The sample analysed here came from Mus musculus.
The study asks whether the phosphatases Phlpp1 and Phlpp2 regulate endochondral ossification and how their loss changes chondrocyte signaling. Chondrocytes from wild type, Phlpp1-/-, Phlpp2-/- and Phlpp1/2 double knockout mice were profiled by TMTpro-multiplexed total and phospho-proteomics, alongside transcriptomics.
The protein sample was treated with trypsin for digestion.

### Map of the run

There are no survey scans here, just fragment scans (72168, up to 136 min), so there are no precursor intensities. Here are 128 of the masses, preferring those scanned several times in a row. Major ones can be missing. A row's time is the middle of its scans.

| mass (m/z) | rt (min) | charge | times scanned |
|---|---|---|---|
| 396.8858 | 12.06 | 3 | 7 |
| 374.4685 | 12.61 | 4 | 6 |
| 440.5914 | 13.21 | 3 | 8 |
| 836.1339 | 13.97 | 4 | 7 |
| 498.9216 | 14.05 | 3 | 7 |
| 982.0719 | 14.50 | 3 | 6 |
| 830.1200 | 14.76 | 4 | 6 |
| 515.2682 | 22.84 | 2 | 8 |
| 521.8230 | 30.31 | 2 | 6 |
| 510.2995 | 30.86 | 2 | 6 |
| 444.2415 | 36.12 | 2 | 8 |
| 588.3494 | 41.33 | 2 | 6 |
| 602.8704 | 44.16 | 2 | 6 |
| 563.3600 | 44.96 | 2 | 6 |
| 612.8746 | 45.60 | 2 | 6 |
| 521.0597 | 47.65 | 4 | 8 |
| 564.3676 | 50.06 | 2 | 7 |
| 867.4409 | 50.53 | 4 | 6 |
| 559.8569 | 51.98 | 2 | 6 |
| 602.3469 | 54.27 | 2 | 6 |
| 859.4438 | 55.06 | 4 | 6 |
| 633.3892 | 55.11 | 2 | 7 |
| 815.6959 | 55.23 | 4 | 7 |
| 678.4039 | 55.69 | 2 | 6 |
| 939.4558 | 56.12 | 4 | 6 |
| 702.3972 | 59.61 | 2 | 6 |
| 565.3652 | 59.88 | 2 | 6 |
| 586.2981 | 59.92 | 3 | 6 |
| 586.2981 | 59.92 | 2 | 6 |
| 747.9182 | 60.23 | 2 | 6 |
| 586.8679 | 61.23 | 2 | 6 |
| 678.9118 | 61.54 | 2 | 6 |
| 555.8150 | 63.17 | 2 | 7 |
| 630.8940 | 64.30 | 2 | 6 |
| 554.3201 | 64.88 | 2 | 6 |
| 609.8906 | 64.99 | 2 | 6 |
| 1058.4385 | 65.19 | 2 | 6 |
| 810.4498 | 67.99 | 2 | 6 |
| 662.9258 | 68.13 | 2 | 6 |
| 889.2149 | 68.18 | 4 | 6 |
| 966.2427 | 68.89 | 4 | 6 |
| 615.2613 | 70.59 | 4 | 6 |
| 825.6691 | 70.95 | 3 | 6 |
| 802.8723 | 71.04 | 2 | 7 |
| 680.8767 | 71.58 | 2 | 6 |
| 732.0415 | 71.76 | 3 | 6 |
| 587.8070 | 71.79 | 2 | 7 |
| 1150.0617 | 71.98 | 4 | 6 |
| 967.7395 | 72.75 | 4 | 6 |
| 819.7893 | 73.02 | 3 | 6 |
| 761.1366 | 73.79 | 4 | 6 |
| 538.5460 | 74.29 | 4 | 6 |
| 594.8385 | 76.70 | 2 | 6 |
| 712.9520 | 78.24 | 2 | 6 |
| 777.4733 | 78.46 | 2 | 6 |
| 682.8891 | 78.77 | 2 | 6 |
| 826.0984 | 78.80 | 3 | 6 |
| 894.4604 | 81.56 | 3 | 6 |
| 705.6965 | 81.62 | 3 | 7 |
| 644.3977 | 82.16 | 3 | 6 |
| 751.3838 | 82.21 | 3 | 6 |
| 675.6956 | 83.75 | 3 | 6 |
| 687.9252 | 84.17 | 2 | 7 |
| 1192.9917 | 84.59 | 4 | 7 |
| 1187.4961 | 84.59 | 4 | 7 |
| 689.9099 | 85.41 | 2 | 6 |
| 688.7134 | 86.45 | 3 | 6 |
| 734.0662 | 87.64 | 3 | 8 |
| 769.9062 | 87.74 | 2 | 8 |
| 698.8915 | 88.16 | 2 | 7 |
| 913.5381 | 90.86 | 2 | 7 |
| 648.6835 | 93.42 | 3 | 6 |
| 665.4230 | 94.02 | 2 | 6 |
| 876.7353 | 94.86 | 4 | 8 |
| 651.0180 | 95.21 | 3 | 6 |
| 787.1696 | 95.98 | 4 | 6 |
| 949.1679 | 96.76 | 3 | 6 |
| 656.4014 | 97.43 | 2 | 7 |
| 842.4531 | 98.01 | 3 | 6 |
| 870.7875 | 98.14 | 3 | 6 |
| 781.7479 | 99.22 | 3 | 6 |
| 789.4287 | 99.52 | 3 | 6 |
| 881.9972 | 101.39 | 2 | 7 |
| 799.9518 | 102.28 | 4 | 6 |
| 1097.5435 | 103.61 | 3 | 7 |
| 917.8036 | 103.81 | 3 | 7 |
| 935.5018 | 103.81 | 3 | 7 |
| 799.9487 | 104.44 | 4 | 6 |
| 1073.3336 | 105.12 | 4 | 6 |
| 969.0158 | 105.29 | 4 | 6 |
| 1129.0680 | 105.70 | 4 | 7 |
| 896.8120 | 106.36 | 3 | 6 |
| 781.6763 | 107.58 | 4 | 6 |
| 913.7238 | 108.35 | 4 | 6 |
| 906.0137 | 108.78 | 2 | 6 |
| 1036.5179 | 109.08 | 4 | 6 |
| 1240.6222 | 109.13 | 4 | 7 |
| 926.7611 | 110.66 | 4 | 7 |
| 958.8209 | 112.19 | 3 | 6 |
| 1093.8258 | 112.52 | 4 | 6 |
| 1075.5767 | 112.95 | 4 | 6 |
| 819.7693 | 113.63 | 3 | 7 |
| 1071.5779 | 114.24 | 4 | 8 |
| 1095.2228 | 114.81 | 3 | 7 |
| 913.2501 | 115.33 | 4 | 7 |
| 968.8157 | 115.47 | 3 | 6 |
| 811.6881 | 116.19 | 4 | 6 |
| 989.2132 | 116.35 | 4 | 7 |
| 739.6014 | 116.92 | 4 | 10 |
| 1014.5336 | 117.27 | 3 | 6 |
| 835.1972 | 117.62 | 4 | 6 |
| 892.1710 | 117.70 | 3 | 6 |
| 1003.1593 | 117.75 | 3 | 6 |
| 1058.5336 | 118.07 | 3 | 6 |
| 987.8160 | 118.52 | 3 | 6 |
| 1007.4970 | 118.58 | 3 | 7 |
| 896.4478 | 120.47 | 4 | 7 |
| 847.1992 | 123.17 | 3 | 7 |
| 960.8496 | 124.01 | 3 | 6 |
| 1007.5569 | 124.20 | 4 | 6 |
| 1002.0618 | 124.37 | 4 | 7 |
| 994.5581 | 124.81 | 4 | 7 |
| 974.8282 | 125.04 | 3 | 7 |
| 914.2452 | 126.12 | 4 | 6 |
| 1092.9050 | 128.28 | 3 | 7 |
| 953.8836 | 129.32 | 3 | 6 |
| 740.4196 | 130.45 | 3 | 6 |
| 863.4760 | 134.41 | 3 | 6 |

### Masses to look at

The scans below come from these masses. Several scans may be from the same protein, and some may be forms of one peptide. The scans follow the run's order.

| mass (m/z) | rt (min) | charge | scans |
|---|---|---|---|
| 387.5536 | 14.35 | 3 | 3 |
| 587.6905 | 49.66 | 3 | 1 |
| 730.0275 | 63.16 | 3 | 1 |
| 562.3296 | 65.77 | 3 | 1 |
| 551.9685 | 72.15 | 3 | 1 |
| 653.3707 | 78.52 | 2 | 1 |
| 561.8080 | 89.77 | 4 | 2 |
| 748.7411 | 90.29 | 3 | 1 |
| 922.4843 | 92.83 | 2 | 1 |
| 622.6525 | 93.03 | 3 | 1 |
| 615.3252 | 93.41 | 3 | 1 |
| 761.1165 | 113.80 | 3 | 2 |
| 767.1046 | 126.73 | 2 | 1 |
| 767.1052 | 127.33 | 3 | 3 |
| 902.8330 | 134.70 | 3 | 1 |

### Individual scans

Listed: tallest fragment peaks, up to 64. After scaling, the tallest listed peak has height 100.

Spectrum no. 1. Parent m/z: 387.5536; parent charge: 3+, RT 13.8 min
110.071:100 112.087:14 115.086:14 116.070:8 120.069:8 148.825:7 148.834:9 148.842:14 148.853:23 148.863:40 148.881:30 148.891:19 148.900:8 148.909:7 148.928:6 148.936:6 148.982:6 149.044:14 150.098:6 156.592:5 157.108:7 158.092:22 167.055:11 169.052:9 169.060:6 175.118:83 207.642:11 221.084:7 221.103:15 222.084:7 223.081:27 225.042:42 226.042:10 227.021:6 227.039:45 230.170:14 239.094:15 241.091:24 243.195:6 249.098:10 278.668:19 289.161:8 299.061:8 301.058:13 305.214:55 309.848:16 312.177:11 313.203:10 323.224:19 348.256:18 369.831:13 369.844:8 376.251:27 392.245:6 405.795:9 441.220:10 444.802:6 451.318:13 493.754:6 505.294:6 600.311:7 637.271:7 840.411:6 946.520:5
Rank 1: none found

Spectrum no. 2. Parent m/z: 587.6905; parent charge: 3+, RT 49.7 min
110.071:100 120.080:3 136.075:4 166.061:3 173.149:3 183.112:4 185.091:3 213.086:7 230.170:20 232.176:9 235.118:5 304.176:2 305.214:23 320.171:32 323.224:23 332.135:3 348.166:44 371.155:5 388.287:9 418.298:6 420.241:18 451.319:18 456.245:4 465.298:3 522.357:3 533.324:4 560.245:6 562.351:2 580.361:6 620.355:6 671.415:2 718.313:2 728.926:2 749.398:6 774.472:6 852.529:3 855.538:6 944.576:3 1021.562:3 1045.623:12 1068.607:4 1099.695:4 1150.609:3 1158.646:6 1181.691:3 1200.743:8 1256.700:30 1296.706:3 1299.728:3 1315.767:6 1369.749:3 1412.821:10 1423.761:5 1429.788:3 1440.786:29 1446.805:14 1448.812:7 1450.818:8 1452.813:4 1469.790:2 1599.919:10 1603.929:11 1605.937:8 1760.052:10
Rank 1: (+304.21)-DISEK(+304.21)EK(+304.21) [about even]; else (+304.21)-DLSEK(+304.21)EK(+304.21) [about even]
I/L variants: identical fragment masses.
Source protein: Protein ERGIC-53 (Lman1, Q9D0F3) (or a close relative)
Annotated peaks (top candidate):
305.214	intact tag
420.241	b1
451.319	y1
533.324	b2
562.351	y2-18
580.361	y2
620.355	b3
671.415	y6^2
749.398	b4
1181.691	b5

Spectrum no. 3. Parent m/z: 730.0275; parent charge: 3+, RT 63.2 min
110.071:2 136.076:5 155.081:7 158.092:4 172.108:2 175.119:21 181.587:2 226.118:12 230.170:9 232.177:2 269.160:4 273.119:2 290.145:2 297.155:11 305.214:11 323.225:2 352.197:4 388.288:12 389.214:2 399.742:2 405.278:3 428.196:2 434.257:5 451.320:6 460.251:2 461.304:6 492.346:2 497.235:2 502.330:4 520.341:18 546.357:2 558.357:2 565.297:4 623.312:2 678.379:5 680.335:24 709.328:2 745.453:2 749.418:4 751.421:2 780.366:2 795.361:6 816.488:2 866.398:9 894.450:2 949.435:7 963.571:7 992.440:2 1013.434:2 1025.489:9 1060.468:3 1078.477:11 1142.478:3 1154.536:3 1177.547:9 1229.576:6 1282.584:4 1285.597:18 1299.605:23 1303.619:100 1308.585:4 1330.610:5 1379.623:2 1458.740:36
Rank 1: SK(+304.21)PGAAMVEM(+15.99)ADGYAVDR [almost certain]
Source protein: Heterogeneous nuclear ribonucleoprotein L (Hnrnpl, Q8R081)
Annotated peaks:
136.076	Y immonium
158.092	y1-17
175.119	y1
226.118	PGA internal
273.119	y2-17
290.145	y2
297.155	PGAA internal
305.214	intact tag
389.214	y3
399.742	b6-18^2
428.196	PGAAM internal
460.251	y4
492.346	a2
502.330	b2-18
520.341	b2
623.312	y5
680.335	y6
745.453	b5
795.361	y7
816.488	b6
866.398	y8
949.435	y9-64
1013.434	y9
1078.477	y10-64
1142.478	y10
1177.547	y11-64
1308.585	y12-64
1379.623	y13-64

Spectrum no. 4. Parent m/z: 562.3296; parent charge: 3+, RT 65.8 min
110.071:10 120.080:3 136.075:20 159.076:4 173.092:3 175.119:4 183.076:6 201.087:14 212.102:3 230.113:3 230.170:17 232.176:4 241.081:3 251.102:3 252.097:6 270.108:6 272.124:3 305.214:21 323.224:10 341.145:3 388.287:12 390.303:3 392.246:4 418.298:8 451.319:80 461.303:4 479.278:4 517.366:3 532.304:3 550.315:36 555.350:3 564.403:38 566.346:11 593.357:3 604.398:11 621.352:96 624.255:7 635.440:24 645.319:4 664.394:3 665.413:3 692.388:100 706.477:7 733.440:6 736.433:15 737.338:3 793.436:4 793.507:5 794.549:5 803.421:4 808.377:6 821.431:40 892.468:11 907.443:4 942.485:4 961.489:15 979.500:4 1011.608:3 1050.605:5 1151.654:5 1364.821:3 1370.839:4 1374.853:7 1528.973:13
Rank 1: (+304.21)-SSAAAEASAALK(+304.21) [almost certain]
Source protein: Alanine aminotransferase 2 (Gpt2, Q8BGT5)
Annotated peaks:
159.076	SA internal
173.092	AE-28 internal
183.076	AE-18 internal
201.087	AE internal
212.102	SAA-18 internal
230.113	SAA internal
272.124	AAE internal
305.214	intact tag
392.246	b1
451.319	y1
479.278	b2
532.304	b3-18
550.315	b3
564.403	y2
593.357	a4
621.352	b4
635.440	y3
664.394	a5
692.388	b5
706.477	y4
793.436	a6
793.507	y5
803.421	b6-18
821.431	b6
892.468	b7
961.489	b8-18
979.500	b8

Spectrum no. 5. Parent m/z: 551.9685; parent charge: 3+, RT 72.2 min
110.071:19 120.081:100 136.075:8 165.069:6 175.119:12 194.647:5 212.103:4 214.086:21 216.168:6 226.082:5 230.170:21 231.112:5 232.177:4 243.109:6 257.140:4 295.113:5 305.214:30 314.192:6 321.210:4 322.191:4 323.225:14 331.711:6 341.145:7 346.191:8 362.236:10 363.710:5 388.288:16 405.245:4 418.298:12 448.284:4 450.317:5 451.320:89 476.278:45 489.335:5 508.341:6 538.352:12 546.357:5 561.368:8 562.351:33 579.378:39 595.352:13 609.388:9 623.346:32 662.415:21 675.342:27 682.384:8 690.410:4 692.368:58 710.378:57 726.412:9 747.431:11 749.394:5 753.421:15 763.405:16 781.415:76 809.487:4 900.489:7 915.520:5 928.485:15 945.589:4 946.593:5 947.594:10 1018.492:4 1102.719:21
Rank 1: (+304.21)-GNFSAFM(+15.99)QK(+304.21) [almost certain]
Source protein: Glutamine--fructose-6-phosphate aminotransferase [isomerizing] 2 (Gfpt2, Q9Z2Z9)
Annotated peaks:
120.081	F immonium
295.113	FM(+15.99) internal
305.214	intact tag
331.711	y3-64^2
362.236	b1
363.710	y3^2
448.284	a2
451.320	y1
476.278	b2
561.368	y2-18
562.351	y2-17
579.378	y2
595.352	a3
623.346	b3
662.415	y3-64
682.384	a4
692.368	b4-18
710.378	b4
726.412	y3
753.421	a5
763.405	b5-18
781.415	b5
809.487	y4-64
900.489	a6
928.485	b6

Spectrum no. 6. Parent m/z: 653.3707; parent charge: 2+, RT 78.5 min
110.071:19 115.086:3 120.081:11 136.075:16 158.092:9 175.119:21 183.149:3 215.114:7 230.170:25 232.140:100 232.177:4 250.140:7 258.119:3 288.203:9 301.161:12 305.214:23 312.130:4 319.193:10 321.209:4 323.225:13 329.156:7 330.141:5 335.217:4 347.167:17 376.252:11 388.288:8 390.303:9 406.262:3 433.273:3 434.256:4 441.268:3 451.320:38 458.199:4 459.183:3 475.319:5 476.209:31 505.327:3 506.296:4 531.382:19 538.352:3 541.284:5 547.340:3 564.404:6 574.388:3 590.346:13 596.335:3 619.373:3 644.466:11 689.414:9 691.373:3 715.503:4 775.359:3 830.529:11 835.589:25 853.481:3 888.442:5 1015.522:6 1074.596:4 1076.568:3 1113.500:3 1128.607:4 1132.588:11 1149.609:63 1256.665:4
Rank 1: (+304.21)-LLLADEN(+0.98)GR [almost certain]
Source protein: Electrogenic aspartate/glutamate antiporter SLC25A12, mitochondrial (Slc25a12, Q8BH59)
Annotated peaks:
158.092	y1-17
175.119	y1
215.114	y2-17
232.140	y2
305.214	intact tag
329.156	y3-18
330.141	y3-17
347.167	y3
390.303	a1
458.199	y4-18
459.183	y4-17
476.209	y4
531.382	b2
644.466	b3
715.503	b4
775.359	y7
830.529	b5
888.442	y8
1074.596	b7

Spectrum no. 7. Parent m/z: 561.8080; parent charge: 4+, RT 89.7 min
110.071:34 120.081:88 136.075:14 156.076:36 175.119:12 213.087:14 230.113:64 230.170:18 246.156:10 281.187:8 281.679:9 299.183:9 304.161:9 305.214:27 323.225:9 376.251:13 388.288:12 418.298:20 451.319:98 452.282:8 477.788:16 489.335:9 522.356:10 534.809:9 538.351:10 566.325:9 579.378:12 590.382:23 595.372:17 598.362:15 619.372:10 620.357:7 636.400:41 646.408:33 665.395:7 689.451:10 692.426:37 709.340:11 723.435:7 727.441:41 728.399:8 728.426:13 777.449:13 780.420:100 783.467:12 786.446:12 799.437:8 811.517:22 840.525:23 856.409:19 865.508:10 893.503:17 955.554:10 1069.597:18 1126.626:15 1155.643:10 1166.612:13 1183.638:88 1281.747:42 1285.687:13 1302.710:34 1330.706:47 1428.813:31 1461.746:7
Rank 1: (+304.21)-AITHLNNN(+0.98)FMFGQK(+304.21) [about even]; else (+304.21)-AITHLNN(+0.98)NFMFGQK(+304.21) [less likely]; else (+304.21)-AITHLN(+0.98)NNFMFGQK(+304.21) [less likely]
Localization is not certain.
Source protein: Heterogeneous nuclear ribonucleoprotein L (Hnrnpl, Q8R081)
Annotated peaks (top candidate):
110.071	H immonium
120.081	F immonium
281.679	y2-17^2
305.214	intact tag
376.251	b1
451.319	y1
477.788	b6^2
489.335	b2
534.809	b7^2
579.378	y2
590.382	b3
619.372	y3-17
636.400	y3
727.441	b4
783.467	y4
840.525	b5
1155.643	a8
1166.612	b8-17
1183.638	b8
1302.710	a9
1330.706	b9
1461.746	b10

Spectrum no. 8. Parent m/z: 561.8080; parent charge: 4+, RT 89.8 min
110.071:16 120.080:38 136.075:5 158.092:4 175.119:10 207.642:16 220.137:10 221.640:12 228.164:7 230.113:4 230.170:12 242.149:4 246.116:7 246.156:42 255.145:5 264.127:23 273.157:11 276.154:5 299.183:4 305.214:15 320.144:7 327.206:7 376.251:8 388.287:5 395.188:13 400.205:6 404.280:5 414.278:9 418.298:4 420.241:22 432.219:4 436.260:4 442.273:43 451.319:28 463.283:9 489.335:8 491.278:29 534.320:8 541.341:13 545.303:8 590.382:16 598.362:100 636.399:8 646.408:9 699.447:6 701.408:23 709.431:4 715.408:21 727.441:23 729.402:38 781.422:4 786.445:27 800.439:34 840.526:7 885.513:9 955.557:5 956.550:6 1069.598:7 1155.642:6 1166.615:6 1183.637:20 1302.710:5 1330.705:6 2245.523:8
Rank 1: (+304.21)-AITHLN(+0.98)NNFMFGQK(+304.21) [highly likely]; else (+304.21)-AITHLNN(+0.98)NFMFGQK(+304.21) [less likely]
Localization is not certain.
Source protein: Heterogeneous nuclear ribonucleoprotein L (Hnrnpl, Q8R081)
Annotated peaks (top candidate):
110.071	H immonium
120.080	F immonium
305.214	intact tag
376.251	b1
451.319	y1
489.335	b2
590.382	b3
636.399	y3
699.447	a4
709.431	b4-18
727.441	b4
840.526	b5
955.557	b6
1069.598	b7
1155.642	a8
1166.615	b8-17
1183.637	b8
1302.710	a9
1330.705	b9

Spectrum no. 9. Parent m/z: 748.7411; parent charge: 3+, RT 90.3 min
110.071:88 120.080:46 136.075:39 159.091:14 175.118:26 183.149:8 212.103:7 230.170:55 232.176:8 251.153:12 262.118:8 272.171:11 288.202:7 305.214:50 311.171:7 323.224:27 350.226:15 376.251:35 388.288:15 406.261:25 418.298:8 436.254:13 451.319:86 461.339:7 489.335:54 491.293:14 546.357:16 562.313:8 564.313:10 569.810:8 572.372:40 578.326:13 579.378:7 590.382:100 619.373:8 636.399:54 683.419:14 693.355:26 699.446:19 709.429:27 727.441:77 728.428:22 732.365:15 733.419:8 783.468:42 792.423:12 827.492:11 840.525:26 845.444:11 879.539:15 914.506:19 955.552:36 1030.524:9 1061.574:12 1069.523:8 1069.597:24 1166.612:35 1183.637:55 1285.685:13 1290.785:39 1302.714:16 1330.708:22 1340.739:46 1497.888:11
The same neutral mass as scan 8, at another charge and at about the same time. The peaks in common include scan 8's b4, b5, b6, b7, b8, b9, y1 and y3.
Rank 1: (+304.21)-AITHLN(+0.98)NNFMFGQK(+304.21) [highly likely]
Source protein: Heterogeneous nuclear ribonucleoprotein L (Hnrnpl, Q8R081)
Annotated peaks:
110.071	H immonium
120.080	F immonium
262.118	NF internal
305.214	intact tag
376.251	b1
451.319	y1
461.339	a2
489.335	b2
572.372	b3-18
579.378	y2
590.382	b3
619.373	y3-17
636.399	y3
699.446	a4
709.429	b4-18
727.441	b4
783.468	y4
840.525	b5
914.506	y5
955.552	b6
1061.574	y6
1069.597	b7
1166.612	b8-17
1183.637	b8
1302.714	a9
1330.708	b9

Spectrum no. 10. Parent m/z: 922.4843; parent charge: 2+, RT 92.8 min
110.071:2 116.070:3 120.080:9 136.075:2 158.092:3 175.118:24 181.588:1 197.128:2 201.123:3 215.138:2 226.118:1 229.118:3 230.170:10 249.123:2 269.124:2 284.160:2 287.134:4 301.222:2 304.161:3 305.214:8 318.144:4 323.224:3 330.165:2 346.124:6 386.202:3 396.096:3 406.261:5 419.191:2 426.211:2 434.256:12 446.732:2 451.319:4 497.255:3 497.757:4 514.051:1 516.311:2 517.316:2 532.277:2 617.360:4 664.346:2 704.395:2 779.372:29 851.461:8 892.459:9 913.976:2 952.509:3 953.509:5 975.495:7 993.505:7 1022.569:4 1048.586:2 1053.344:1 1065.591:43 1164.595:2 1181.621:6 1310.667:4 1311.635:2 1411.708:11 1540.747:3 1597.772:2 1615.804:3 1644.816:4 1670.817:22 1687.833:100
Rank 1: (+304.21)-ETEDITFSTLVER [almost certain]
Source protein: Glutamine--fructose-6-phosphate aminotransferase [isomerizing] 2 (Gfpt2, Q9Z2Z9)
Annotated peaks:
120.080	F immonium
158.092	y1-17
175.118	y1
197.128	IT-18 internal
201.123	DI-28 internal
215.138	IT internal
229.118	DI internal
249.123	TF internal
287.134	y2-17
304.161	y2
305.214	intact tag
330.165	DIT internal
346.124	TED internal
386.202	y3-17
406.261	a1
434.256	b1
516.311	y4
617.360	y5
664.346	b3
704.395	y6
779.372	b4
851.461	y7
892.459	b5
913.976	precursor-17^2
952.509	y8
975.495	b6-18
993.505	b6
1065.591	y9

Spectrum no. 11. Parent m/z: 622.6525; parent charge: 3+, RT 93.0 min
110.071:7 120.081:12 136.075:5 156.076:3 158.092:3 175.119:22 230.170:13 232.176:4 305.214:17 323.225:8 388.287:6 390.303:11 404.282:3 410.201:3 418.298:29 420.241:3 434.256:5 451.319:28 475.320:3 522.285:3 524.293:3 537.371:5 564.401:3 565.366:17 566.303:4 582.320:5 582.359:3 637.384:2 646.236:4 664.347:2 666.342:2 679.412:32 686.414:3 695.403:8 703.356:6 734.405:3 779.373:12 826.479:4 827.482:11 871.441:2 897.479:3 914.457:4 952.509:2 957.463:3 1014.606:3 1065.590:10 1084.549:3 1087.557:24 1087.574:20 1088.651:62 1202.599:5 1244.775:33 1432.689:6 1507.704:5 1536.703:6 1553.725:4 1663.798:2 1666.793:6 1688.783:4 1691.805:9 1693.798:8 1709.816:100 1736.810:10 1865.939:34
Rank 1: (+304.21)-ETEDITFSTLVER plus a sodium ion in place of a proton (+21.982 Da), site not determined [about even]
Source protein: Glutamine--fructose-6-phosphate aminotransferase [isomerizing] 2 (Gfpt2, Q9Z2Z9), if the peptide is right
Annotated peaks:
120.081	F immonium
158.092	y1-17
175.119	y1
305.214	intact tag
434.256	b1
524.293	y9-18^2
664.347	b3
952.509	y8
1065.590	y9
1202.599	y10
1432.689	y12
1865.939	precursor

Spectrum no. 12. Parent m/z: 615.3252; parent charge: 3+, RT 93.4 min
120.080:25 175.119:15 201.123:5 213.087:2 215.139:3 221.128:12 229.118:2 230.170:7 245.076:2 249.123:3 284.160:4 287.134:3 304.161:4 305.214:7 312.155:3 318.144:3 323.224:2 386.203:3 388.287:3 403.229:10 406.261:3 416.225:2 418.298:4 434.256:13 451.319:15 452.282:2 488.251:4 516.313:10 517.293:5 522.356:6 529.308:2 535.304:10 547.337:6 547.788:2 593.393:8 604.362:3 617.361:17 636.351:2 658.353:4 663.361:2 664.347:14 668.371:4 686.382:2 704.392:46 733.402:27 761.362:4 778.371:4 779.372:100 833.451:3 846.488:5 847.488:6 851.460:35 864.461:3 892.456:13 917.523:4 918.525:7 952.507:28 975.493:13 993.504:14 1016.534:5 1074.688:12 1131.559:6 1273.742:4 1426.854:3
The same neutral mass as scan 10, at another charge. The peaks in common include scan 10's b6, y1, y2, y4, y5, y6, y7 and y8.
Rank 1: (+304.21)-ETEDITFSTLVER [almost certain]
Source protein: Glutamine--fructose-6-phosphate aminotransferase [isomerizing] 2 (Gfpt2, Q9Z2Z9)
Annotated peaks:
120.080	F immonium
175.119	y1
201.123	DI-28 internal
215.139	IT internal
221.128	TF-28 internal
229.118	DI internal
245.076	ED internal
249.123	TF internal
287.134	y2-17
304.161	y2
305.214	intact tag
386.203	y3-17
403.229	y3
406.261	a1
434.256	b1
516.313	y4
517.293	b2-18
535.304	b2
617.361	y5
636.351	a3
664.347	b3
686.382	y6-18
704.392	y6
761.362	b4-18
779.372	b4
833.451	y7-18
851.460	y7
864.461	a5
892.456	b5
952.507	y8
975.493	b6-18
993.504	b6

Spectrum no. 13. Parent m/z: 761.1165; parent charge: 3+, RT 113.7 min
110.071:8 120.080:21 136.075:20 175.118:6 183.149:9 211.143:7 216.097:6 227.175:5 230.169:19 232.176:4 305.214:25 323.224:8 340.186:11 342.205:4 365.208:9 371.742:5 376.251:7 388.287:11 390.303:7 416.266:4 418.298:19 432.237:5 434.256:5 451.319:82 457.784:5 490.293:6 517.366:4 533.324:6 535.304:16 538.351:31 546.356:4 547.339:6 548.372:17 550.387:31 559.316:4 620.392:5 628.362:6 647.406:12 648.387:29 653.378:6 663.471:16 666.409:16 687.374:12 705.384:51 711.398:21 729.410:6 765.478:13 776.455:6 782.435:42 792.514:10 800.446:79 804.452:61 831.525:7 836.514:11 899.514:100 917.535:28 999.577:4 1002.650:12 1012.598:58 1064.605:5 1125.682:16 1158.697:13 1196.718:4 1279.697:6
Rank 1: (+304.21)-AGGSQVIFTNPLEIVK(+304.21) [almost certain]
Source protein: Electrogenic aspartate/glutamate antiporter SLC25A12, mitochondrial (Slc25a12, Q8BH59) (or a close relative)
Annotated peaks:
120.080	F immonium
183.149	PL-28 internal
211.143	PL internal
216.097	SQ internal
305.214	intact tag
340.186	PLE internal
376.251	b1
451.319	y1
490.293	b3
550.387	y2
559.316	b4-18
663.471	y3
687.374	b5-18
705.384	b5
776.455	a6
792.514	y4
804.452	b6
917.535	b7
1002.650	y6
1064.605	b8
1279.697	b10

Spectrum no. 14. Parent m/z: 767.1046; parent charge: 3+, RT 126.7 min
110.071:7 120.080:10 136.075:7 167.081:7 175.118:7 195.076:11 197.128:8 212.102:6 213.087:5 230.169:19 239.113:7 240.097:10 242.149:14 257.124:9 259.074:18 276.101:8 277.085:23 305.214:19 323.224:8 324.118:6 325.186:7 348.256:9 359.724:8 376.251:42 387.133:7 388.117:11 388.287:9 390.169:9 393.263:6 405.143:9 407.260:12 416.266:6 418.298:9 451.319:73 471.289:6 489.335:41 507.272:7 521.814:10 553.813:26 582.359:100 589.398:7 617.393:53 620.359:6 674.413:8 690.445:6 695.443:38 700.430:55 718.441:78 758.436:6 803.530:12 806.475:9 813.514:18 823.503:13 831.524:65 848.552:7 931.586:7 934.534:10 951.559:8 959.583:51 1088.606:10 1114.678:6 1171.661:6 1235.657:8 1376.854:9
Rank 1: (+304.21)-AIQTLQM(+15.99)ELQQIMK(+304.21) [almost certain]
Source protein: Glutamine--fructose-6-phosphate aminotransferase [isomerizing] 2 (Gfpt2, Q9Z2Z9)
Annotated peaks:
242.149	IQ internal
257.124	QQ internal
259.074	M(+15.99)E-18 internal
276.101	QM(+15.99) internal
277.085	M(+15.99)E internal
305.214	intact tag
348.256	a1
376.251	b1
387.133	QM(+15.99)E-18 internal
390.169	M(+15.99)EL internal
405.143	QM(+15.99)E internal
451.319	y1
489.335	b2
582.359	y2
589.398	a3
617.393	b3
690.445	a4
695.443	y3
700.430	b4-18
718.441	b4
803.530	a5
806.475	y4-17
813.514	b5-18
823.503	y4
831.524	b5
931.586	a6
934.534	y5-17
951.559	y5
959.583	b6
1088.606	b7-18
1171.661	b8-64
1235.657	b8

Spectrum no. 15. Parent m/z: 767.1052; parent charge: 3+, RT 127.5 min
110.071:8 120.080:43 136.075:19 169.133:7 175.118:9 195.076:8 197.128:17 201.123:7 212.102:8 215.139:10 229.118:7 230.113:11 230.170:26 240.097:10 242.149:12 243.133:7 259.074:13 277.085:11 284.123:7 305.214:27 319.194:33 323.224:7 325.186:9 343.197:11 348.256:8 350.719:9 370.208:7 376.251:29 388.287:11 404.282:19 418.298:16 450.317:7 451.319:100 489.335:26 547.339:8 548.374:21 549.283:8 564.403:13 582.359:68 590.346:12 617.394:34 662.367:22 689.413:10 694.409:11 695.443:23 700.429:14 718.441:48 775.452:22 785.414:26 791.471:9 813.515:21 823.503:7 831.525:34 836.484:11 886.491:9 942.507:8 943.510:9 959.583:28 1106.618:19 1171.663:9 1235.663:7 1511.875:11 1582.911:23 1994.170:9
Same precursor as scan 14. Recurring here: that scan's b4, b5, b6, b8, y1, y2, y3 and y4.
Rank 1: (+304.21)-AIQTLQM(+15.99)ELQQIMK(+304.21) [almost certain]
Source protein: Glutamine--fructose-6-phosphate aminotransferase [isomerizing] 2 (Gfpt2, Q9Z2Z9)
Annotated peaks:
197.128	TL-18 internal
212.102	QT-18 internal
215.139	TL internal
230.113	QT internal
242.149	IQ internal
243.133	EL internal
259.074	M(+15.99)E-18 internal
277.085	M(+15.99)E internal
305.214	intact tag
325.186	IQT-18 internal
343.197	IQT internal
348.256	a1
370.208	LQQ internal
376.251	b1
451.319	y1
489.335	b2
582.359	y2
617.394	b3
695.443	y3
700.429	b4-18
718.441	b4
813.515	b5-18
823.503	y4
831.525	b5
959.583	b6
1106.618	b7
1171.663	b8-64
1235.663	b8

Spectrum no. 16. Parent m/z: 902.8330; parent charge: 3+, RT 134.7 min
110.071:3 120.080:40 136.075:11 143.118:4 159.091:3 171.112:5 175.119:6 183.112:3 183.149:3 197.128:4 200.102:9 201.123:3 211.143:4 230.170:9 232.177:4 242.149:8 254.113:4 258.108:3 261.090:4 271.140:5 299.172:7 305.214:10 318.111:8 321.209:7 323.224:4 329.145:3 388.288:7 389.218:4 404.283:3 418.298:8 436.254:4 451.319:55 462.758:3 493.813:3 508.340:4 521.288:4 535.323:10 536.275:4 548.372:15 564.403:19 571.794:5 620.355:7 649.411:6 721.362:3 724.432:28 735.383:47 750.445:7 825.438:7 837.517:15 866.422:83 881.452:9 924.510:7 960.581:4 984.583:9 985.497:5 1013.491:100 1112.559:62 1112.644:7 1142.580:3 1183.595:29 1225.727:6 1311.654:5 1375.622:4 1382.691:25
Rank 1: (+304.21)-SEVDMFVAQAVLQFLC(+57.02)LK(+304.21) [almost certain]
Source protein: Golgi to ER traffic protein 4 homolog (Get4, Q9D1H7)
Annotated peaks:
120.080	F immonium
143.118	VA-28 internal
171.112	VA internal
200.102	AQ internal
242.149	LQ internal
271.140	AQA internal
299.172	VAQ internal
305.214	intact tag
389.218	LQF internal
451.319	y1
521.288	b2
564.403	y2
620.355	b3
724.432	y3
735.383	b4
837.517	y4
866.422	b5
984.583	y5
985.497	a6
1013.491	b6
1112.559	b7
1112.644	y6
1183.595	b8
1225.727	y7
1311.654	b9
1382.691	b10

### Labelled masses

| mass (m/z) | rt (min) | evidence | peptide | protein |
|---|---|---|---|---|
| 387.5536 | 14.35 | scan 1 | unknown | - |
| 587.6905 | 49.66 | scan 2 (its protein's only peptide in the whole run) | (+304.21)-DISEK(+304.21)EK(+304.21) (I or L uncertain) | Lman1 (or a close relative) (rests on one peptide) |
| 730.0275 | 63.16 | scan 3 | SK(+304.21)PGAAMVEM(+15.99)ADGYAVDR | Hnrnpl |
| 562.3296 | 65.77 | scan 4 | (+304.21)-SSAAAEASAALK(+304.21) | Gpt2 |
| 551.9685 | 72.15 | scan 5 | (+304.21)-GNFSAFM(+15.99)QK(+304.21) | Gfpt2 |
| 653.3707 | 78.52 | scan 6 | (+304.21)-LLLADEN(+0.98)GR | Slc25a12 |
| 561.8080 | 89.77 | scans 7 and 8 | (+304.21)-AITHLN(+0.98)NNFMFGQK(+304.21) (site uncertain) | Hnrnpl |
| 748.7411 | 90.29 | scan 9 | (+304.21)-AITHLN(+0.98)NNFMFGQK(+304.21) | Hnrnpl |
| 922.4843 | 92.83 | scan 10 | (+304.21)-ETEDITFSTLVER | Gfpt2 |
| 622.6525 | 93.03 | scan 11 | (+304.21)-ETEDITFSTLVER with a sodium ion in place of a proton (+21.982 Da) (unlocalised) (only a guess) | Gfpt2, if the peptide is right |
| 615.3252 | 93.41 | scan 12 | (+304.21)-ETEDITFSTLVER | Gfpt2 |
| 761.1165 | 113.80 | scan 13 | (+304.21)-AGGSQVIFTNPLEIVK(+304.21) | Slc25a12 (or a close relative) |
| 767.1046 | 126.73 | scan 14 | (+304.21)-AIQTLQM(+15.99)ELQQIMK(+304.21) | Gfpt2 |
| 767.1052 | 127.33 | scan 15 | (+304.21)-AIQTLQM(+15.99)ELQQIMK(+304.21) | Gfpt2 |
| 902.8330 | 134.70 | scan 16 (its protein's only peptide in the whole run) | (+304.21)-SEVDMFVAQAVLQFLC(+57.02)LK(+304.21) | Get4 (rests on one peptide) |

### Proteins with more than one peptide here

- Scans 3, 7, 8 and 9: 2 peptides of Heterogeneous nuclear ribonucleoprotein L (Hnrnpl, Q8R081). These scans cover residues 414-445 of its 586 residues.
- Scans 5, 10, 12, 14 and 15: 3 peptides of Glutamine--fructose-6-phosphate aminotransferase [isomerizing] 2 (Gfpt2, Q9Z2Z9). These scans cover residues 161-173 and 306-328 of its 682 residues. Scan 11 may belong here too.
- Scans 6 and 13: 2 peptides of Electrogenic aspartate/glutamate antiporter SLC25A12, mitochondrial (Slc25a12, Q8BH59). These scans cover residues 436-451 and 507-515 of its 677 residues. 1 of the peptides could also come from a close relative.